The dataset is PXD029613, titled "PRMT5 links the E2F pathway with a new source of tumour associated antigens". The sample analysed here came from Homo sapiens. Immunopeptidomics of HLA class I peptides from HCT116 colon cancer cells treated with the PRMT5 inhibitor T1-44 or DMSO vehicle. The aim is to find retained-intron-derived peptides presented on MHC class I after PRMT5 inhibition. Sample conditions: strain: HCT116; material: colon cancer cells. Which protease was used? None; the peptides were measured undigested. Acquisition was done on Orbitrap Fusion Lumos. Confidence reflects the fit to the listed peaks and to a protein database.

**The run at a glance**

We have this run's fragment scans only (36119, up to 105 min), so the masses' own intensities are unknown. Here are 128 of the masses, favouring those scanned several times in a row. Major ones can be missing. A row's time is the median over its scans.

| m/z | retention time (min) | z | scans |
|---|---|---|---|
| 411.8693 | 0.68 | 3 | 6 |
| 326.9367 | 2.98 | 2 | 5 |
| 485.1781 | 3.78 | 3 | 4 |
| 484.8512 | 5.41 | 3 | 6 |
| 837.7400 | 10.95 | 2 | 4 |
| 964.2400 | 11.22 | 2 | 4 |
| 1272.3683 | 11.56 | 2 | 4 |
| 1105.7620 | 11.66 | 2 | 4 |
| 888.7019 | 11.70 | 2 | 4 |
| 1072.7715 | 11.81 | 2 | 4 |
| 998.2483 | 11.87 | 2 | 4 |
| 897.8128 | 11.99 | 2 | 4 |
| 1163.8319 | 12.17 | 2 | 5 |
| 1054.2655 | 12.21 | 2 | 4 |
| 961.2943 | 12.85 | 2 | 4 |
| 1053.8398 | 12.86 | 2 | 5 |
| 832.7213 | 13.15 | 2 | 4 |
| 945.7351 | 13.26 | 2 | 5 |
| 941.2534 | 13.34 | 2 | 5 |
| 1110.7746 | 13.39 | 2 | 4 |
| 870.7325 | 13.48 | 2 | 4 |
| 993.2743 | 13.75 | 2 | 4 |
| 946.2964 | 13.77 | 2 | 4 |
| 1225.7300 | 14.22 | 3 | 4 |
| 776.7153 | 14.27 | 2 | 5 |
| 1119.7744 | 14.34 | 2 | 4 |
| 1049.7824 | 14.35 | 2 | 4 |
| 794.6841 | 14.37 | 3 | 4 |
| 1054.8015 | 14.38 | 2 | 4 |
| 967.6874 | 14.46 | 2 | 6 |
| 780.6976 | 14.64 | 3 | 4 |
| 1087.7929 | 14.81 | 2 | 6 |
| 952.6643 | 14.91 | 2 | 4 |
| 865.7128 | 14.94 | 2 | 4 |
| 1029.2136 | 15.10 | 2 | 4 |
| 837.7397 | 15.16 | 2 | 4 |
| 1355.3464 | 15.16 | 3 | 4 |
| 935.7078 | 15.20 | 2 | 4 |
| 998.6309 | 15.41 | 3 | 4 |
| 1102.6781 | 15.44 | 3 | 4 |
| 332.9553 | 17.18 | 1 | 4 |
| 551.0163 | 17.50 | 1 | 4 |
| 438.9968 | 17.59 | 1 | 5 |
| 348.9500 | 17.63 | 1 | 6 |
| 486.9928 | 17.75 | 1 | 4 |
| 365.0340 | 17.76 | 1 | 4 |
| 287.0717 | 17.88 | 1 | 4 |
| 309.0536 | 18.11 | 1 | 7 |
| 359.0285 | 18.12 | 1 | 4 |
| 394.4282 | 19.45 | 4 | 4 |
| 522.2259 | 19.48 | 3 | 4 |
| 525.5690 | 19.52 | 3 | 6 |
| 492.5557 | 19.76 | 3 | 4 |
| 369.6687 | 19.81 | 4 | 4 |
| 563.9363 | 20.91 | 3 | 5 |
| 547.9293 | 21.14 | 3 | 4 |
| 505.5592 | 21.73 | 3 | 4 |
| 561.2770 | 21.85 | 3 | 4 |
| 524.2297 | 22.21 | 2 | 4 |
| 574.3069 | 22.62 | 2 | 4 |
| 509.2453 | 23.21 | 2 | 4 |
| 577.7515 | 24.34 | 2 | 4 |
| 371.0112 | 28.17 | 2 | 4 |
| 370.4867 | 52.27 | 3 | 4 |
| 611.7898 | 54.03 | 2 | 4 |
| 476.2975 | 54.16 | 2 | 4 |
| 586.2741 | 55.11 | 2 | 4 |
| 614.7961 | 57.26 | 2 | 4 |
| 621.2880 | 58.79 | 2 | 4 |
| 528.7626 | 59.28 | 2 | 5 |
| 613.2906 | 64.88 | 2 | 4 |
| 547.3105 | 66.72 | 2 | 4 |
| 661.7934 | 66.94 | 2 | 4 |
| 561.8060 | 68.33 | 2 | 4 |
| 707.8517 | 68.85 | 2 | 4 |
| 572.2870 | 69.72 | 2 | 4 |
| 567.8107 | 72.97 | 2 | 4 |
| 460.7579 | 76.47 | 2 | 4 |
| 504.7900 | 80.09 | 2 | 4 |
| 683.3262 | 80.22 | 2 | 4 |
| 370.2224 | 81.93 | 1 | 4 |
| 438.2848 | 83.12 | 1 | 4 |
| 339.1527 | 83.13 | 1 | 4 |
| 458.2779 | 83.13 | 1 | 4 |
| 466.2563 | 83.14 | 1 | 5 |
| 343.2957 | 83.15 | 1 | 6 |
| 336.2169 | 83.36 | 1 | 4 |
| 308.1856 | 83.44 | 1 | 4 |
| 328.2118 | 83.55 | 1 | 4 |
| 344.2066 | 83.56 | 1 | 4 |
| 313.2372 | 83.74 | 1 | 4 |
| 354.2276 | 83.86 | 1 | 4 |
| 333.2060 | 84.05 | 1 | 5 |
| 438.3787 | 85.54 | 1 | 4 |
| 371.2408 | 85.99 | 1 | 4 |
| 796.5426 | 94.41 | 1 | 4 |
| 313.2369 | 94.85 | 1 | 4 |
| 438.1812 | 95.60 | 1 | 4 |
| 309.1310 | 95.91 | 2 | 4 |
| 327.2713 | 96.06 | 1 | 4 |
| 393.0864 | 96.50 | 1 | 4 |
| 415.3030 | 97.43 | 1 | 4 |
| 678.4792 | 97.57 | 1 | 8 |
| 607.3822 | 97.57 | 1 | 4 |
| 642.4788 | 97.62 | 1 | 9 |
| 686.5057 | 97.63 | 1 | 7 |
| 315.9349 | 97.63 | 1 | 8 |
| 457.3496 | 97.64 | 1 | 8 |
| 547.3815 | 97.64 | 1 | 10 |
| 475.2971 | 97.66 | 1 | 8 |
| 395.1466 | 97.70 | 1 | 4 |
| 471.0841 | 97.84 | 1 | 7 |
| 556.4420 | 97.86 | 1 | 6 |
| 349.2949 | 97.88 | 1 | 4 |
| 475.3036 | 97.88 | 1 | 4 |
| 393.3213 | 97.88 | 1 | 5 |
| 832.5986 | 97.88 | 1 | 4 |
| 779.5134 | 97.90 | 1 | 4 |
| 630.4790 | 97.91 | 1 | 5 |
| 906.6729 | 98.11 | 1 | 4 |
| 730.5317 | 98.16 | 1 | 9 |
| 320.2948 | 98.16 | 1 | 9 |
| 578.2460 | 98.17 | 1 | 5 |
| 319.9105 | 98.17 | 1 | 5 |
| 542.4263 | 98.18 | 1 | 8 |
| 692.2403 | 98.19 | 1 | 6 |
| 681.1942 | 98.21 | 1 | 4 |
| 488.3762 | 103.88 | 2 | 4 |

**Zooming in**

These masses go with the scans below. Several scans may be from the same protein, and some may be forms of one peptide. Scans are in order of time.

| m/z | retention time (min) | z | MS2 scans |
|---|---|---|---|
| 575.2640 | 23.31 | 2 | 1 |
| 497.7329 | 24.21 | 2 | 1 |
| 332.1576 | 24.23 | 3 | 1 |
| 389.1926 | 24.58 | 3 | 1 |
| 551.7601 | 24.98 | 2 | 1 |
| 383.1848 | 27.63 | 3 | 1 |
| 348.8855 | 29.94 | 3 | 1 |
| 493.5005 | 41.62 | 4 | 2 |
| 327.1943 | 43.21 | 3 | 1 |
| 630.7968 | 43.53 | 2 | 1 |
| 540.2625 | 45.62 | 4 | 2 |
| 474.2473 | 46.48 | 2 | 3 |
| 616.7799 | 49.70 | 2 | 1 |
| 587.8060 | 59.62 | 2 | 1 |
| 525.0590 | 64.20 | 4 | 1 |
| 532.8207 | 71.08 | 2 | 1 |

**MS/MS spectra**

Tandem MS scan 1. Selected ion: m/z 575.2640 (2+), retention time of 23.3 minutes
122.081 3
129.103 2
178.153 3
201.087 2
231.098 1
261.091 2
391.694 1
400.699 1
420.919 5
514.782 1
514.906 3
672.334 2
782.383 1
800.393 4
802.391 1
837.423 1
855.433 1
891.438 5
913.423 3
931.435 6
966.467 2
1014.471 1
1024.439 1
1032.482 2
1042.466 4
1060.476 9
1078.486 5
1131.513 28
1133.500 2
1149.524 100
Matches:
1) EEERKQMEA (99%)
Protein: Trichoplein keratin filament-binding protein (TCHP, Q9BT92)
Peak identities: 201.087 -> y2-H2O | 231.098 -> a2 | 391.694 -> b6-H2O^2 | 400.699 -> b6^2 | 672.334 -> b5 | 782.383 -> b6-H2O | 800.393 -> b6 | 891.438 -> y7 | 913.423 -> b7-H2O | 931.435 -> b7 | 1032.482 -> a8 | 1042.466 -> b8-H2O | 1060.476 -> b8 | 1149.524 -> precursor

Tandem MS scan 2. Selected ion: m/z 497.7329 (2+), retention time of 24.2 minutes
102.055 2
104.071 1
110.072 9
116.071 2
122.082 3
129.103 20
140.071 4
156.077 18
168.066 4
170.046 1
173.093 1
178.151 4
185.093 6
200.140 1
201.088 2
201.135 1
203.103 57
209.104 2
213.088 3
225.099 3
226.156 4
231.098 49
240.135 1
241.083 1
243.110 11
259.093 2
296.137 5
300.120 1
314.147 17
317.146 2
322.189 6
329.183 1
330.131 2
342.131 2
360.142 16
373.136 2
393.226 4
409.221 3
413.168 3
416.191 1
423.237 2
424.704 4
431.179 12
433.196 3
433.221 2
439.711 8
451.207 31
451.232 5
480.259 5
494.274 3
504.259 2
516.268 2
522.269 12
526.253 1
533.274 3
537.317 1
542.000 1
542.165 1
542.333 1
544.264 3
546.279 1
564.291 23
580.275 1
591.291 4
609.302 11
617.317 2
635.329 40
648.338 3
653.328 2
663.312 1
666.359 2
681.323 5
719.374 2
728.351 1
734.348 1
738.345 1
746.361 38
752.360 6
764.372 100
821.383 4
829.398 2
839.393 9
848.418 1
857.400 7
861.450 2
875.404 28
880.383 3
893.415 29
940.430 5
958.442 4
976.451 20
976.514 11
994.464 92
Matches:
1) TEEALHASH (99%)
Protein: NADH dehydrogenase [ubiquinone] 1 alpha subcomplex subunit 13 (NDUFA13, Q9P0J0)
Peak identities: 102.055 -> Imm-E | 110.072 -> Imm-H | 156.077 -> y1 | 173.093 -> internal-EA-CO | 201.088 -> internal-EA | 203.103 -> a2 | 209.104 -> internal-HA | 213.088 -> b2-H2O | 225.099 -> y2-H2O | 231.098 -> b2 | 241.083 -> internal-EE-H2O | 243.110 -> y2 | 259.093 -> internal-EE | 296.137 -> y3-H2O | 314.147 -> y3 | 322.189 -> internal-ALH | 330.131 -> internal-EEA | 342.131 -> b3-H2O | 360.142 -> b3 | 393.226 -> internal-ALHA | 409.221 -> internal-LHAS | 413.168 -> b4-H2O | 431.179 -> b4 | 433.196 -> y4-H2O | 451.207 -> y4 | 451.232 -> internal-EALH | 516.268 -> a5 | 526.253 -> b5-H2O | 544.264 -> b5 | 546.279 -> y5-H2O | 564.291 -> y5 | 617.317 -> y6-H2O | 635.329 -> y6 | 653.328 -> a6 | 663.312 -> b6-H2O | 681.323 -> b6 | 734.348 -> b7-H2O | 746.361 -> y7-H2O | 752.360 -> b7 | 764.372 -> y7 | 821.383 -> b8-H2O | 839.393 -> b8 | 875.404 -> y8-H2O | 893.415 -> y8 | 994.464 -> precursor

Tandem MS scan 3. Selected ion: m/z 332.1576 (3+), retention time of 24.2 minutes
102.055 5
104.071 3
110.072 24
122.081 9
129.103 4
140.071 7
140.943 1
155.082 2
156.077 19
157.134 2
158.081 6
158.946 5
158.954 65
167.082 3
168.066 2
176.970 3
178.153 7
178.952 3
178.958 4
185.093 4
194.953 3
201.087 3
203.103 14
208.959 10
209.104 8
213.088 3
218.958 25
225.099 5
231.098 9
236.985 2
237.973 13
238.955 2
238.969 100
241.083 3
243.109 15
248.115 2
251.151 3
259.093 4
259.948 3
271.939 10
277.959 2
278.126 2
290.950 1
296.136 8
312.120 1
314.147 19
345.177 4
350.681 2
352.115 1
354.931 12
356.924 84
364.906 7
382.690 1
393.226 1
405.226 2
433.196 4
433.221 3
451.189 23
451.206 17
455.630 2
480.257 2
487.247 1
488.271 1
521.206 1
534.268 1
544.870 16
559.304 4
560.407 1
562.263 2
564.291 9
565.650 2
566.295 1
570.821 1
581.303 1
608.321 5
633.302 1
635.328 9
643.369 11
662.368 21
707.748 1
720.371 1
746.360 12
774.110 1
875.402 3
Same neutral mass as scan 2, in a different charge state and at about the same time. Recurring here: scan 2's b2, y1, y2, y3, y4, y5 and y6.
Matches:
1) TEEALHASH (99%)
Protein: NADH dehydrogenase [ubiquinone] 1 alpha subcomplex subunit 13 (NDUFA13, Q9P0J0)
Peak identities: 102.055 -> Imm-E | 110.072 -> Imm-H | 156.077 -> y1 | 203.103 -> a2 | 213.088 -> b2-H2O | 225.099 -> y2-H2O | 231.098 -> b2 | 243.109 -> y2 | 296.136 -> y3-H2O | 314.147 -> y3 | 382.690 -> y7^2 | 393.226 -> internal-ALHA | 433.196 -> y4-H2O | 451.206 -> y4 | 564.291 -> y5 | 635.328 -> y6 | 746.360 -> y7-H2O | 875.402 -> y8-H2O

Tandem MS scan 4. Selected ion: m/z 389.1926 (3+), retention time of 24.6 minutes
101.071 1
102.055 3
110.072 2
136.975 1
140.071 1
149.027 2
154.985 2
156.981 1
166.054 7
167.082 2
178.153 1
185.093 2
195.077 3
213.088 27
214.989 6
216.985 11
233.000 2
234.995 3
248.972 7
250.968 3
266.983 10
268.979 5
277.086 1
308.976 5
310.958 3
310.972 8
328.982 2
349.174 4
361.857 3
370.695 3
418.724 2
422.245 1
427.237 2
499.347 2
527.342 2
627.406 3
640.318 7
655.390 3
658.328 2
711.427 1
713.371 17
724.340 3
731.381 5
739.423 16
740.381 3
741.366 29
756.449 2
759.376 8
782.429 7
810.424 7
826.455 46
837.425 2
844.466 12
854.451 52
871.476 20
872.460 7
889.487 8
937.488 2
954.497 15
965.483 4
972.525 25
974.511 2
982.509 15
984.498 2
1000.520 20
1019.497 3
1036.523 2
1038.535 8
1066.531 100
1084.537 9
Matches:
1) ETDRRTLQM(ox) (99%)
Protein: NADH dehydrogenase [ubiquinone] 1 alpha subcomplex subunit 13 (NDUFA13, Q9P0J0)
Peak identities: 101.071 -> Imm-Q | 102.055 -> a1 | 166.054 -> y1 | 213.088 -> b2-H2O | 277.086 -> y2-NH3 | 527.342 -> internal-RRTL | 640.318 -> b5-H2O | 658.328 -> b5 | 731.381 -> a6 | 741.366 -> b6-H2O | 756.449 -> y6-CH4SO | 759.376 -> b6 | 844.466 -> a7 | 854.451 -> b7-H2O | 871.476 -> y7-CH4SO | 872.460 -> b7 | 972.525 -> a8 | 982.509 -> b8-H2O | 1000.520 -> b8 | 1019.497 -> y8-NH3 | 1036.523 -> y8

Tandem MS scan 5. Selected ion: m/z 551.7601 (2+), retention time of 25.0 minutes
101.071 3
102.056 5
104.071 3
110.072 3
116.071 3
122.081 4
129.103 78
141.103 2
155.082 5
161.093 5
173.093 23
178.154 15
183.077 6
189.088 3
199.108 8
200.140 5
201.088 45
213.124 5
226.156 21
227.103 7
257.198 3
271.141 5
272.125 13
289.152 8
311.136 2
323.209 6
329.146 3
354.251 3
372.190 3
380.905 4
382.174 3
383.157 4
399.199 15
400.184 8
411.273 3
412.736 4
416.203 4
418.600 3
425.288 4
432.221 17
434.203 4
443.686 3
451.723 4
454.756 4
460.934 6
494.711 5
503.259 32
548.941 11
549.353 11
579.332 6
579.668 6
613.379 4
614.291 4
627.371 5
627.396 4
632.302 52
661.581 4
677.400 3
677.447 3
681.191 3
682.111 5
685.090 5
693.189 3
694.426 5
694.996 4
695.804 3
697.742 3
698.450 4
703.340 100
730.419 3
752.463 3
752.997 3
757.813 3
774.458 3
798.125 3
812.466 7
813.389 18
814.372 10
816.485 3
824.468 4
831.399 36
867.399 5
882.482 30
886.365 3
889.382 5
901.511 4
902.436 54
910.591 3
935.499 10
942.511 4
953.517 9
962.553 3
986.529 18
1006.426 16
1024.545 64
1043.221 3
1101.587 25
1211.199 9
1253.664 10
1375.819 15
Matches:
1) AEAQAEAGREA (99%)
Protein: Transcription factor E4F1 (E4F1, Q66K89)
Peak identities: 101.071 -> Imm-Q | 102.056 -> Imm-E | 173.093 -> a2 | 183.077 -> b2-H2O | 201.088 -> b2 | 271.141 -> internal-AQA | 272.125 -> b3 | 311.136 -> internal-EAQ-H2O | 329.146 -> internal-EAQ | 372.190 -> a4 | 382.174 -> b4-H2O | 383.157 -> b4-NH3 | 400.184 -> b4 | 416.203 -> y8^2 | 432.221 -> y4 | 434.203 -> b9-NH3^2 | 451.723 -> y9^2 | 503.259 -> y5 | 614.291 -> y6-H2O | 632.302 -> y6 | 703.340 -> y7 | 813.389 -> y8-H2O | 814.372 -> y8-NH3 | 831.399 -> y8 | 867.399 -> b9-NH3 | 902.436 -> y9

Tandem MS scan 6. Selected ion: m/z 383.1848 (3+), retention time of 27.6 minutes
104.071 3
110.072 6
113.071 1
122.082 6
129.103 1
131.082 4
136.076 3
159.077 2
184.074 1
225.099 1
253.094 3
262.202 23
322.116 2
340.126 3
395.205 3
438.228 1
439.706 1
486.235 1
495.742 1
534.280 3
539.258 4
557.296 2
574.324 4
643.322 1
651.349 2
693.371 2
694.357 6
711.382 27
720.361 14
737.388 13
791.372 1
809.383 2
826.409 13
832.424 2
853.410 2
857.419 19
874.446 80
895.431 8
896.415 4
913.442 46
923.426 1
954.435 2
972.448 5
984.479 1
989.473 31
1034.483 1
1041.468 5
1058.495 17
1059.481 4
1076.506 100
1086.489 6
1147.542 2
Matches:
1) ASDHWRGRY (99%)
Protein: Solute carrier family 45 member 3 (SLC45A3, Q96JT2)
Peak identities: 110.072 -> Imm-H | 131.082 -> a2 | 136.076 -> Imm-Y | 159.077 -> b2 | 225.099 -> internal-DH-CO | 253.094 -> internal-DH | 322.116 -> internal-SDH-H2O | 340.126 -> internal-SDH | 395.205 -> y3 | 486.235 -> y7-H2O^2 | 534.280 -> y4-NH3 | 720.361 -> y5-NH3 | 737.388 -> y5 | 857.419 -> y6-NH3 | 874.446 -> y6 | 972.448 -> y7-NH3 | 989.473 -> y7 | 1058.495 -> y8-H2O | 1059.481 -> y8-NH3 | 1076.506 -> y8 | 1147.542 -> precursor

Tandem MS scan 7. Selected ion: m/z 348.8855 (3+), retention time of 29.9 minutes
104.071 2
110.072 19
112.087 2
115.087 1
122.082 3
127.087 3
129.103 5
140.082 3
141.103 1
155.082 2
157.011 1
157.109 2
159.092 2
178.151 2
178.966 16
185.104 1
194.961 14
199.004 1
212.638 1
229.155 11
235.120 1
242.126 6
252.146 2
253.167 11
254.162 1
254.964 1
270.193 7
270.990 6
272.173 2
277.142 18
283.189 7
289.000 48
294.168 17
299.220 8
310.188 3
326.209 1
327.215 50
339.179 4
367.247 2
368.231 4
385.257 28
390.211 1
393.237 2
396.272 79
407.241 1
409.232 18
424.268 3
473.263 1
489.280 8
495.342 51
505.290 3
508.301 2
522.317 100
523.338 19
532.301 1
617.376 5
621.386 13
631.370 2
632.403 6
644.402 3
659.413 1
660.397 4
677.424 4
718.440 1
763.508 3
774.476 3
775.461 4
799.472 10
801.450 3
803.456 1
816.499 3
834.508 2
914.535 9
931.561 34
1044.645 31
Matches:
1) LRPGVHRPL (60%)
2) LRPGVRHPL (10%)
These differ by one swap of neighbours.
Peak identities, taking the likeliest candidate: 110.072 -> Imm-H | 112.087 -> Imm-R-NH3 | 127.087 -> b2-NH3^2 | 212.638 -> b4^2 | 229.155 -> y2 | 253.167 -> b2-NH3 | 270.193 -> b2 | 367.247 -> b3 | 368.231 -> y3-NH3 | 385.257 -> y3 | 393.237 -> internal-VHR | 396.272 -> a4 | 407.241 -> b4-NH3 | 424.268 -> b4 | 495.342 -> a5 | 505.290 -> y4-NH3 | 522.317 -> y4 | 523.338 -> b5 | 621.386 -> y5 | 632.403 -> a6 | 660.397 -> b6 | 775.461 -> y7 | 799.472 -> b7-NH3 | 816.499 -> b7 | 914.535 -> y8-NH3 | 931.561 -> y8 | 1044.645 -> precursor

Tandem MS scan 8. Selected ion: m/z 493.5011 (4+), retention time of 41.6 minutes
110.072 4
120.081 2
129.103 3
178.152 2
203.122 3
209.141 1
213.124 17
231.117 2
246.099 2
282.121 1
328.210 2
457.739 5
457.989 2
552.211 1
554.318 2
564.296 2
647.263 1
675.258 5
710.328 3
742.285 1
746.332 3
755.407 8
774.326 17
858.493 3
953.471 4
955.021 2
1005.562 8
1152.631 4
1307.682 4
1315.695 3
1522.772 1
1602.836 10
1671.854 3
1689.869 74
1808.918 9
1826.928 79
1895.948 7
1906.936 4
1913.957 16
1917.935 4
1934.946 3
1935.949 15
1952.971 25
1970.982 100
Matches:
1) GSHSMRYFFTSVSRPGR-(amid) (99%)
Protein: HLA class I histocompatibility antigen, A alpha chain (HLA-A, P04439)
Peak identities: 110.072 -> Imm-H | 120.081 -> Imm-F | 282.121 -> b3 | 328.210 -> y3 | 554.318 -> y5-NH3 | 858.493 -> y8 | 1005.562 -> y9 | 1152.631 -> y10 | 1315.695 -> y11 | 1602.836 -> y13 | 1671.854 -> y14-H2O | 1689.869 -> y14 | 1808.918 -> y15-H2O | 1826.928 -> y15 | 1895.948 -> y16-H2O | 1913.957 -> y16 | 1970.982 -> precursor

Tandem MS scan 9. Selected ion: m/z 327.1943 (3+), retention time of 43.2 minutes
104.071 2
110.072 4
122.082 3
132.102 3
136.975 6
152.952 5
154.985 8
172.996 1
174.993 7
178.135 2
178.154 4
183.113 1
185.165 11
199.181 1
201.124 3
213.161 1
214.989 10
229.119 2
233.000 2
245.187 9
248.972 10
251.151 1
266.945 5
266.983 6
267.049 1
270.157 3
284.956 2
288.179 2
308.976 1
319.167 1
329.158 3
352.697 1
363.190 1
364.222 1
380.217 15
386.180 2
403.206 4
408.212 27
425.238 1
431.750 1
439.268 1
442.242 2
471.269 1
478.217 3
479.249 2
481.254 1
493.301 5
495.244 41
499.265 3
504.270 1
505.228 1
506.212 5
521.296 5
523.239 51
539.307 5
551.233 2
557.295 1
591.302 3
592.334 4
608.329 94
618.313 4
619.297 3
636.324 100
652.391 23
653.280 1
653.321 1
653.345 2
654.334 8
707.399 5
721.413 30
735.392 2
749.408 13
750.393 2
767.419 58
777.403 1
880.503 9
Matches:
1) VLDGRGHLL (99%)
Protein: Large ribosomal subunit protein uL13 (RPL13A, P40429)
Peak identities: 110.072 -> Imm-H | 132.102 -> y1 | 185.165 -> a2 | 213.161 -> b2 | 245.187 -> y2 | 329.158 -> internal-DGR | 386.180 -> internal-DGRG | 408.212 -> internal-GRGH | 431.750 -> y8-H2O^2 | 439.268 -> y4 | 442.242 -> internal-LDGR | 652.391 -> y6 | 707.399 -> a7 | 735.392 -> b7 | 749.408 -> y7-H2O | 750.393 -> y7-NH3 | 767.419 -> y7 | 880.503 -> y8

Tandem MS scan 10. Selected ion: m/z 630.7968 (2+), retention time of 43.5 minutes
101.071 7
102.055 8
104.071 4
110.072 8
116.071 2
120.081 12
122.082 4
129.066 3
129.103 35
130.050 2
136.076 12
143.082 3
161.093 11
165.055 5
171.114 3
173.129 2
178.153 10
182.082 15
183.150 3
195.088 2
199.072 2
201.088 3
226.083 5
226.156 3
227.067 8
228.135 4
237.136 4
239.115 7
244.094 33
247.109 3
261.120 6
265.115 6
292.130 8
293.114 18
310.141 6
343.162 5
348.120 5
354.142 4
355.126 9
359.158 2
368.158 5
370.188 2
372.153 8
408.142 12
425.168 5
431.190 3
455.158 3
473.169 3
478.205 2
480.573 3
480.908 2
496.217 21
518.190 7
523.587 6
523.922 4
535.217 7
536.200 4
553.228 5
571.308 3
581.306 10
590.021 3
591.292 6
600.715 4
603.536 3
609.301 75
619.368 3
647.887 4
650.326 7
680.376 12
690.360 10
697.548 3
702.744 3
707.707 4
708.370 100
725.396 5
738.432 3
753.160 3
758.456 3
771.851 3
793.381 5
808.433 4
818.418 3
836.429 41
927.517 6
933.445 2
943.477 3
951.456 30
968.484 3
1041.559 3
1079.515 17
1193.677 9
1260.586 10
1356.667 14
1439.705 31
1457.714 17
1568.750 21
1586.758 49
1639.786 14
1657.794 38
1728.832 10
Matches:
1) HTEQLVQDQY (99%)
Protein: Pumilio homolog 2 (PUM2, Q8TB72) (or a close relative)
Peak identities: 101.071 -> Imm-Q | 102.055 -> Imm-E | 110.072 -> Imm-H | 136.076 -> Imm-Y | 182.082 -> y1 | 228.135 -> internal-VQ | 239.115 -> b2 | 244.094 -> internal-QD | 292.130 -> y2-H2O | 293.114 -> y2-NH3 | 310.141 -> y2 | 343.162 -> internal-VQD | 359.158 -> internal-TEQ | 368.158 -> b3 | 372.153 -> internal-QDQ | 408.142 -> y3-NH3 | 425.168 -> y3 | 478.205 -> b4-H2O | 496.217 -> b4 | 535.217 -> y4-H2O | 536.200 -> y4-NH3 | 553.228 -> y4 | 581.306 -> a5 | 591.292 -> b5-H2O | 609.301 -> b5 | 680.376 -> a6 | 690.360 -> b6-H2O | 708.370 -> b6 | 808.433 -> a7 | 818.418 -> b7-H2O | 836.429 -> b7 | 933.445 -> b8-H2O | 951.456 -> b8 | 1079.515 -> b9 | 1260.586 -> precursor

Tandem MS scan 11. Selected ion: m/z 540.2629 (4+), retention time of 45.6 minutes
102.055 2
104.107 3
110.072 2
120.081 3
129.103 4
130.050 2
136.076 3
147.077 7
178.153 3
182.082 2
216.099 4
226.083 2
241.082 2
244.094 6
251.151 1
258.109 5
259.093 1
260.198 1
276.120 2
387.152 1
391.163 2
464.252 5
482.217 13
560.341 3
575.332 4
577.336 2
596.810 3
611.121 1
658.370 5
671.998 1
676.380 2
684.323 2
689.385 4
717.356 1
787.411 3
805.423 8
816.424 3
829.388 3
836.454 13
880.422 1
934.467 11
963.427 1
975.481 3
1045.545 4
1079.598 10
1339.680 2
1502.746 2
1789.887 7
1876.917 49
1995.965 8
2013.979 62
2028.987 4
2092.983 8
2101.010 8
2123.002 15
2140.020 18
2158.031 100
Against scan 8, this peptide measures about 187.05 Da heavier. Shifted by that mass: scan 8's y8 to 1045.545 (y10 here), y10 to 1339.680 (y12 here), y11 to 1502.746 (y13 here), y13 to 1789.887 (y15 here), y14 to 1876.917 (y16 here).
Matches:
1) GSHSMRYFFTSVSRPGRGE (90%)
Protein: HLA class I histocompatibility antigen, A alpha chain (HLA-A, P04439)
Peak identities: 102.055 -> Imm-E | 110.072 -> Imm-H | 120.081 -> Imm-F | 130.050 -> y1-H2O | 136.076 -> Imm-Y | 596.810 -> y11^2 | 671.998 -> y17^3 | 1045.545 -> y10 | 1339.680 -> y12 | 1502.746 -> y13 | 1789.887 -> y15 | 1876.917 -> y16 | 1995.965 -> y17-H2O | 2013.979 -> y17 | 2101.010 -> y18 | 2158.031 -> precursor

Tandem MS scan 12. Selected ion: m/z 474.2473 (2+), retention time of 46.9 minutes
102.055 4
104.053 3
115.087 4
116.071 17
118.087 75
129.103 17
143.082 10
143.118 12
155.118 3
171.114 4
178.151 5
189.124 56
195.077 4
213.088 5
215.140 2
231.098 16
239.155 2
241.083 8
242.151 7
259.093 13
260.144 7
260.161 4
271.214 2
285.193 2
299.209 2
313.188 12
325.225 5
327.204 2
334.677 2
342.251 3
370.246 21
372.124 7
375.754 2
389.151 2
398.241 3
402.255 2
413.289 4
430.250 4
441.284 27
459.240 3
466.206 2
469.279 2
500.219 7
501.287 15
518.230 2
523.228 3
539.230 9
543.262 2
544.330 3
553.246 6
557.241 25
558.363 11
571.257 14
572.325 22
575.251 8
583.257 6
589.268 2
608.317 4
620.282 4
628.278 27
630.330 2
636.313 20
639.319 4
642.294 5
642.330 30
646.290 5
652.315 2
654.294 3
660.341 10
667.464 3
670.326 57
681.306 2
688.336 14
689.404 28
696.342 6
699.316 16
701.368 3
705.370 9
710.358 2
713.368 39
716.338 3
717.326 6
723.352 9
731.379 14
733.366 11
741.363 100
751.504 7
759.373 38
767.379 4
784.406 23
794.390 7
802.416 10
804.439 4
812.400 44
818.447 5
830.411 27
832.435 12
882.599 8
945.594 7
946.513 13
Matches:
1) EEMKGIAAV (99%)
Protein: Acid ceramidase (ASAH1, Q13510)
Peak identities: 102.055 -> a1 | 104.053 -> Imm-M | 115.087 -> internal-AA-CO | 118.087 -> y1 | 143.082 -> internal-AA | 171.114 -> y2-H2O | 189.124 -> y2 | 231.098 -> a2 | 241.083 -> b2-H2O | 242.151 -> y3-H2O | 259.093 -> b2 | 260.144 -> internal-MK | 260.161 -> y3 | 299.209 -> internal-KGI | 313.188 -> internal-GIAA | 370.246 -> internal-KGIA | 372.124 -> b3-H2O | 430.250 -> internal-MKGI | 500.219 -> b4-H2O | 518.230 -> b4 | 557.241 -> b5-H2O | 558.363 -> y6 | 575.251 -> b5 | 660.341 -> a6 | 670.326 -> b6-H2O | 688.336 -> b6 | 689.404 -> y7 | 731.379 -> a7 | 741.363 -> b7-H2O | 759.373 -> b7 | 802.416 -> a8 | 812.400 -> b8-H2O | 818.447 -> y8 | 830.411 -> b8
Apparently also in the isolation window: AEHQGLPVP/2 at m/z 474.25, with 116.071 -> y1 | 215.140 -> y2 | 466.206 -> b4 | 523.228 -> b5 | 636.313 -> b6 | 733.366 -> b7 | 832.435 -> b8

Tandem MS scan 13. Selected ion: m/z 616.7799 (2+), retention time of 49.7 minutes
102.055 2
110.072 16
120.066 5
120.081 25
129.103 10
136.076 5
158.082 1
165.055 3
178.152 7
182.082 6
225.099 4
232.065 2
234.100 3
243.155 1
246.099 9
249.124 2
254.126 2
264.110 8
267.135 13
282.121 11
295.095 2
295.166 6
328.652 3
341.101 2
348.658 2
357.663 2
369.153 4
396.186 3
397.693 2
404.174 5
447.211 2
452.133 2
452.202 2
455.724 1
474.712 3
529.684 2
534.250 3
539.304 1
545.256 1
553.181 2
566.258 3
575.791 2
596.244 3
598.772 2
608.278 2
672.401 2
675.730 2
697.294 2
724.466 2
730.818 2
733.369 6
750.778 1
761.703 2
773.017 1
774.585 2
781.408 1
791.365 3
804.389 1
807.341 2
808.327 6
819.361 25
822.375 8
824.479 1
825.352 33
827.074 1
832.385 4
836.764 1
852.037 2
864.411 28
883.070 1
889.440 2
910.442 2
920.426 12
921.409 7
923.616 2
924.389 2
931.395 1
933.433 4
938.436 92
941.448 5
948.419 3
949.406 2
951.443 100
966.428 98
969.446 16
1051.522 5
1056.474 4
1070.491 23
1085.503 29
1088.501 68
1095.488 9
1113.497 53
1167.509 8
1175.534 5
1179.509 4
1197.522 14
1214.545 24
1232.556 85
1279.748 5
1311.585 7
Compared with scan 11, this peptide measures about 925.48 Da lighter. Moved by the same mass: scan 11's y10 to 120.066 (y1 here), y15 to 864.411 (y6 here), y16 to 951.443 (y7 here), y17 to 1088.501 (y8 here), y18 to 1175.534 (y9 here).
Matches:
1) GSHSMRYFFT (99%)
Protein: HLA class I histocompatibility antigen, A alpha chain (HLA-A, P04439)
Peak identities: 102.055 -> y1-H2O | 110.072 -> Imm-H | 120.066 -> y1 | 120.081 -> Imm-F | 136.076 -> Imm-Y | 225.099 -> internal-SH | 249.124 -> y2-H2O | 254.126 -> a3 | 264.110 -> b3-H2O | 267.135 -> y2 | 282.121 -> b3 | 328.652 -> b6^2 | 369.153 -> b4 | 474.712 -> b8-H2O^2 | 733.369 -> y5 | 791.365 -> a7 | 819.361 -> b7 | 864.411 -> y6 | 933.433 -> y7-H2O | 938.436 -> a8 | 948.419 -> b8-H2O | 949.406 -> b8-NH3 | 951.443 -> y7 | 966.428 -> b8 | 1070.491 -> y8-H2O | 1085.503 -> a9 | 1088.501 -> y8 | 1095.488 -> b9-H2O | 1113.497 -> b9 | 1175.534 -> y9 | 1232.556 -> precursor

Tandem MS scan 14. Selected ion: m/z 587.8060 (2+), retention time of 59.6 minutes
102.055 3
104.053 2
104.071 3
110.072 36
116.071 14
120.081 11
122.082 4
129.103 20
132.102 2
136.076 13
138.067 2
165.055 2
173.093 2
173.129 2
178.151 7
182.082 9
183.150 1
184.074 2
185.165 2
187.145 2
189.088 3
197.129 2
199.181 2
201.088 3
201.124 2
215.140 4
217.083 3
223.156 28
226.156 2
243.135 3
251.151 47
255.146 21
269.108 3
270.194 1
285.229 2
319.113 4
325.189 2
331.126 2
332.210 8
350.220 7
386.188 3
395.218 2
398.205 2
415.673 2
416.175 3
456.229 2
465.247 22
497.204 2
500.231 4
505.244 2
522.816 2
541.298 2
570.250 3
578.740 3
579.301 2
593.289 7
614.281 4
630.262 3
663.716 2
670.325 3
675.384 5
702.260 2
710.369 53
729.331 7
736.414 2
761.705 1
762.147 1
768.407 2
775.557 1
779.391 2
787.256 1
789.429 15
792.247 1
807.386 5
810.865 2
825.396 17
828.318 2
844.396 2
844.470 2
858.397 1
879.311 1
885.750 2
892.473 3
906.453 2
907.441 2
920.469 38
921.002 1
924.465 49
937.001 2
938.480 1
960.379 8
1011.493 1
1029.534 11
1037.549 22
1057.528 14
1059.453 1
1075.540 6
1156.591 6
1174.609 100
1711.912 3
Matches:
1) HLVDPLNMHV (99%)
Protein: Outer mitochondrial transmembrane helix translocase (ATAD1, Q8NBU5)
Peak identities: 104.053 -> Imm-M | 110.072 -> Imm-H | 223.156 -> a2 | 251.151 -> b2 | 255.146 -> y2 | 269.108 -> internal-MH | 325.189 -> internal-PLN | 332.210 -> b3-H2O | 350.220 -> b3 | 386.188 -> y3 | 395.218 -> b7^2 | 456.229 -> internal-PLNM | 465.247 -> b4 | 500.231 -> y4 | 593.289 -> internal-PLNMH | 675.384 -> b6 | 710.369 -> y6 | 789.429 -> b7 | 807.386 -> y7-H2O | 825.396 -> y7 | 892.473 -> a8 | 906.453 -> y8-H2O | 907.441 -> y8-NH3 | 920.469 -> b8 | 924.465 -> y8 | 1029.534 -> a9 | 1037.549 -> y9 | 1057.528 -> b9 | 1174.609 -> precursor

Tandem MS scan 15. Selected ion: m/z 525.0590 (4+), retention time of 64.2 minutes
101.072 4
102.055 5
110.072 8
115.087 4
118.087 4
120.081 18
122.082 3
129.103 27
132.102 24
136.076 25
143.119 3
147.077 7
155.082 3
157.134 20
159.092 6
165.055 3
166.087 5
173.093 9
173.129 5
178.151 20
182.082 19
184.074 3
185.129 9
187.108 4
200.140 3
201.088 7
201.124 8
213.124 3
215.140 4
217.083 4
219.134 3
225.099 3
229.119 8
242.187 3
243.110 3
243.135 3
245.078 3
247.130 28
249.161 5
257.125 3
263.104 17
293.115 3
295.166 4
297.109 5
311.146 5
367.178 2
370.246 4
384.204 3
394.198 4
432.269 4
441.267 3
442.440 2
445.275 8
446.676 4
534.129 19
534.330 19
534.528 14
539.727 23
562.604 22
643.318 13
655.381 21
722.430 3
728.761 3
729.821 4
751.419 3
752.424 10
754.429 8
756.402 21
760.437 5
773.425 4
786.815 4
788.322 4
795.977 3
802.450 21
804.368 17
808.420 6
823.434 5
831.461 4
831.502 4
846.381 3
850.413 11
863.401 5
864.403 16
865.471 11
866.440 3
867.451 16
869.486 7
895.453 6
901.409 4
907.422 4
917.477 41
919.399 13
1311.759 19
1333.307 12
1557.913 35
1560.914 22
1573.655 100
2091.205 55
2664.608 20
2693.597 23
Matches: no reliable match

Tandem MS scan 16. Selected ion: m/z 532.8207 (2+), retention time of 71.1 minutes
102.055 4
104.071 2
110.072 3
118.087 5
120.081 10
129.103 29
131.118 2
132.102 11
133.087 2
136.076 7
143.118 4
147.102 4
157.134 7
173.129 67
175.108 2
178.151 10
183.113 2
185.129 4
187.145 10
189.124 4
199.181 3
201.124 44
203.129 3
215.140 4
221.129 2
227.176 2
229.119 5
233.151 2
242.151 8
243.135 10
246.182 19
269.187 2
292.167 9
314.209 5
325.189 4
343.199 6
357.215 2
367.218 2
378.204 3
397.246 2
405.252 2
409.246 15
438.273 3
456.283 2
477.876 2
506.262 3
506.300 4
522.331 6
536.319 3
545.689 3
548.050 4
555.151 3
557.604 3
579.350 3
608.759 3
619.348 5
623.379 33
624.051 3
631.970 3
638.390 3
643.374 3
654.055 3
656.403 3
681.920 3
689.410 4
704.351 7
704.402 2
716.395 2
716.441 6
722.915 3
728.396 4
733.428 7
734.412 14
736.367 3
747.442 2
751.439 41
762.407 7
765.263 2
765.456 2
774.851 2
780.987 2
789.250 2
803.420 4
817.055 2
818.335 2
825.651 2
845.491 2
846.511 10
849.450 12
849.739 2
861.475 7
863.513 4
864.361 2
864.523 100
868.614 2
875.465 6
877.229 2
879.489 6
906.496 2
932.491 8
Matches:
1) SLLQTLYKV (99%)
Protein: Ran GTPase-activating protein 1 (RANGAP1, P46060)
Peak identities: 118.087 -> y1 | 136.076 -> Imm-Y | 173.129 -> a2 | 183.113 -> b2-H2O | 187.145 -> internal-TL-CO | 199.181 -> internal-LL-CO | 201.124 -> b2 | 215.140 -> internal-TL | 227.176 -> internal-LL | 242.151 -> internal-LQ | 246.182 -> y2 | 292.167 -> internal-YK | 314.209 -> b3 | 325.189 -> internal-LQT-H2O | 343.199 -> internal-LQT | 367.218 -> y6-H2O^2 | 378.204 -> internal-TLY | 405.252 -> internal-LYK | 409.246 -> y3 | 456.283 -> internal-LLQT | 506.262 -> internal-QTLY | 506.300 -> internal-TLYK | 522.331 -> y4 | 623.379 -> y5 | 638.390 -> b6-H2O | 656.403 -> b6 | 733.428 -> y6-H2O | 734.412 -> y6-NH3 | 751.439 -> y6 | 846.511 -> y7-H2O | 864.523 -> y7

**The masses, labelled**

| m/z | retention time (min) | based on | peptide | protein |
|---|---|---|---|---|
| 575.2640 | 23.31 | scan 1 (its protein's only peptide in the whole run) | EEERKQMEA | TCHP (rests on one peptide) |
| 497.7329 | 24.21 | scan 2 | TEEALHASH | NDUFA13 |
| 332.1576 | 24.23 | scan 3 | TEEALHASH | NDUFA13 |
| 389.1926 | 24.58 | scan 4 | ETDRRTLQM(ox) | NDUFA13 |
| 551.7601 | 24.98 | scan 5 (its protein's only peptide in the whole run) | AEAQAEAGREA | E4F1 (rests on one peptide) |
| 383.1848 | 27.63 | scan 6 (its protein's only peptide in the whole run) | ASDHWRGRY | SLC45A3 (rests on one peptide) |
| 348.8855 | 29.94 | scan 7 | LRPGVHRPL (uncertain) | - |
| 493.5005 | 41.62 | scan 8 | GSHSMRYFFTSVSRPGR-(amid) | HLA-A |
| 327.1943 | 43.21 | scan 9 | VLDGRGHLL | RPL13A |
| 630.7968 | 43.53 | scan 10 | HTEQLVQDQY | PUM2 (or a close relative) |
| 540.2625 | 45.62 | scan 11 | GSHSMRYFFTSVSRPGRGE | HLA-A |
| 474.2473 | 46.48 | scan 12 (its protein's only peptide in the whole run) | EEMKGIAAV | ASAH1 (rests on one peptide) |
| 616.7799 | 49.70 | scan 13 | GSHSMRYFFT | HLA-A |
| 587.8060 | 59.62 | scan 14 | HLVDPLNMHV | ATAD1 |
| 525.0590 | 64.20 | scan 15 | not assigned | - |
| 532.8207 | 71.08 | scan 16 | SLLQTLYKV | RANGAP1 |

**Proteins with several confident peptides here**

- Scans 2, 3 and 4: 2 peptides of NADH dehydrogenase [ubiquinone] 1 alpha subcomplex subunit 13 (NDUFA13, Q9P0J0). These scans cover residues 78-86 and 130-138 of its 144 residues.
- Scans 8, 11 and 13: 3 peptides of HLA class I histocompatibility antigen, A alpha chain (HLA-A, P04439). These scans cover residues 25-43 of its 365 residues.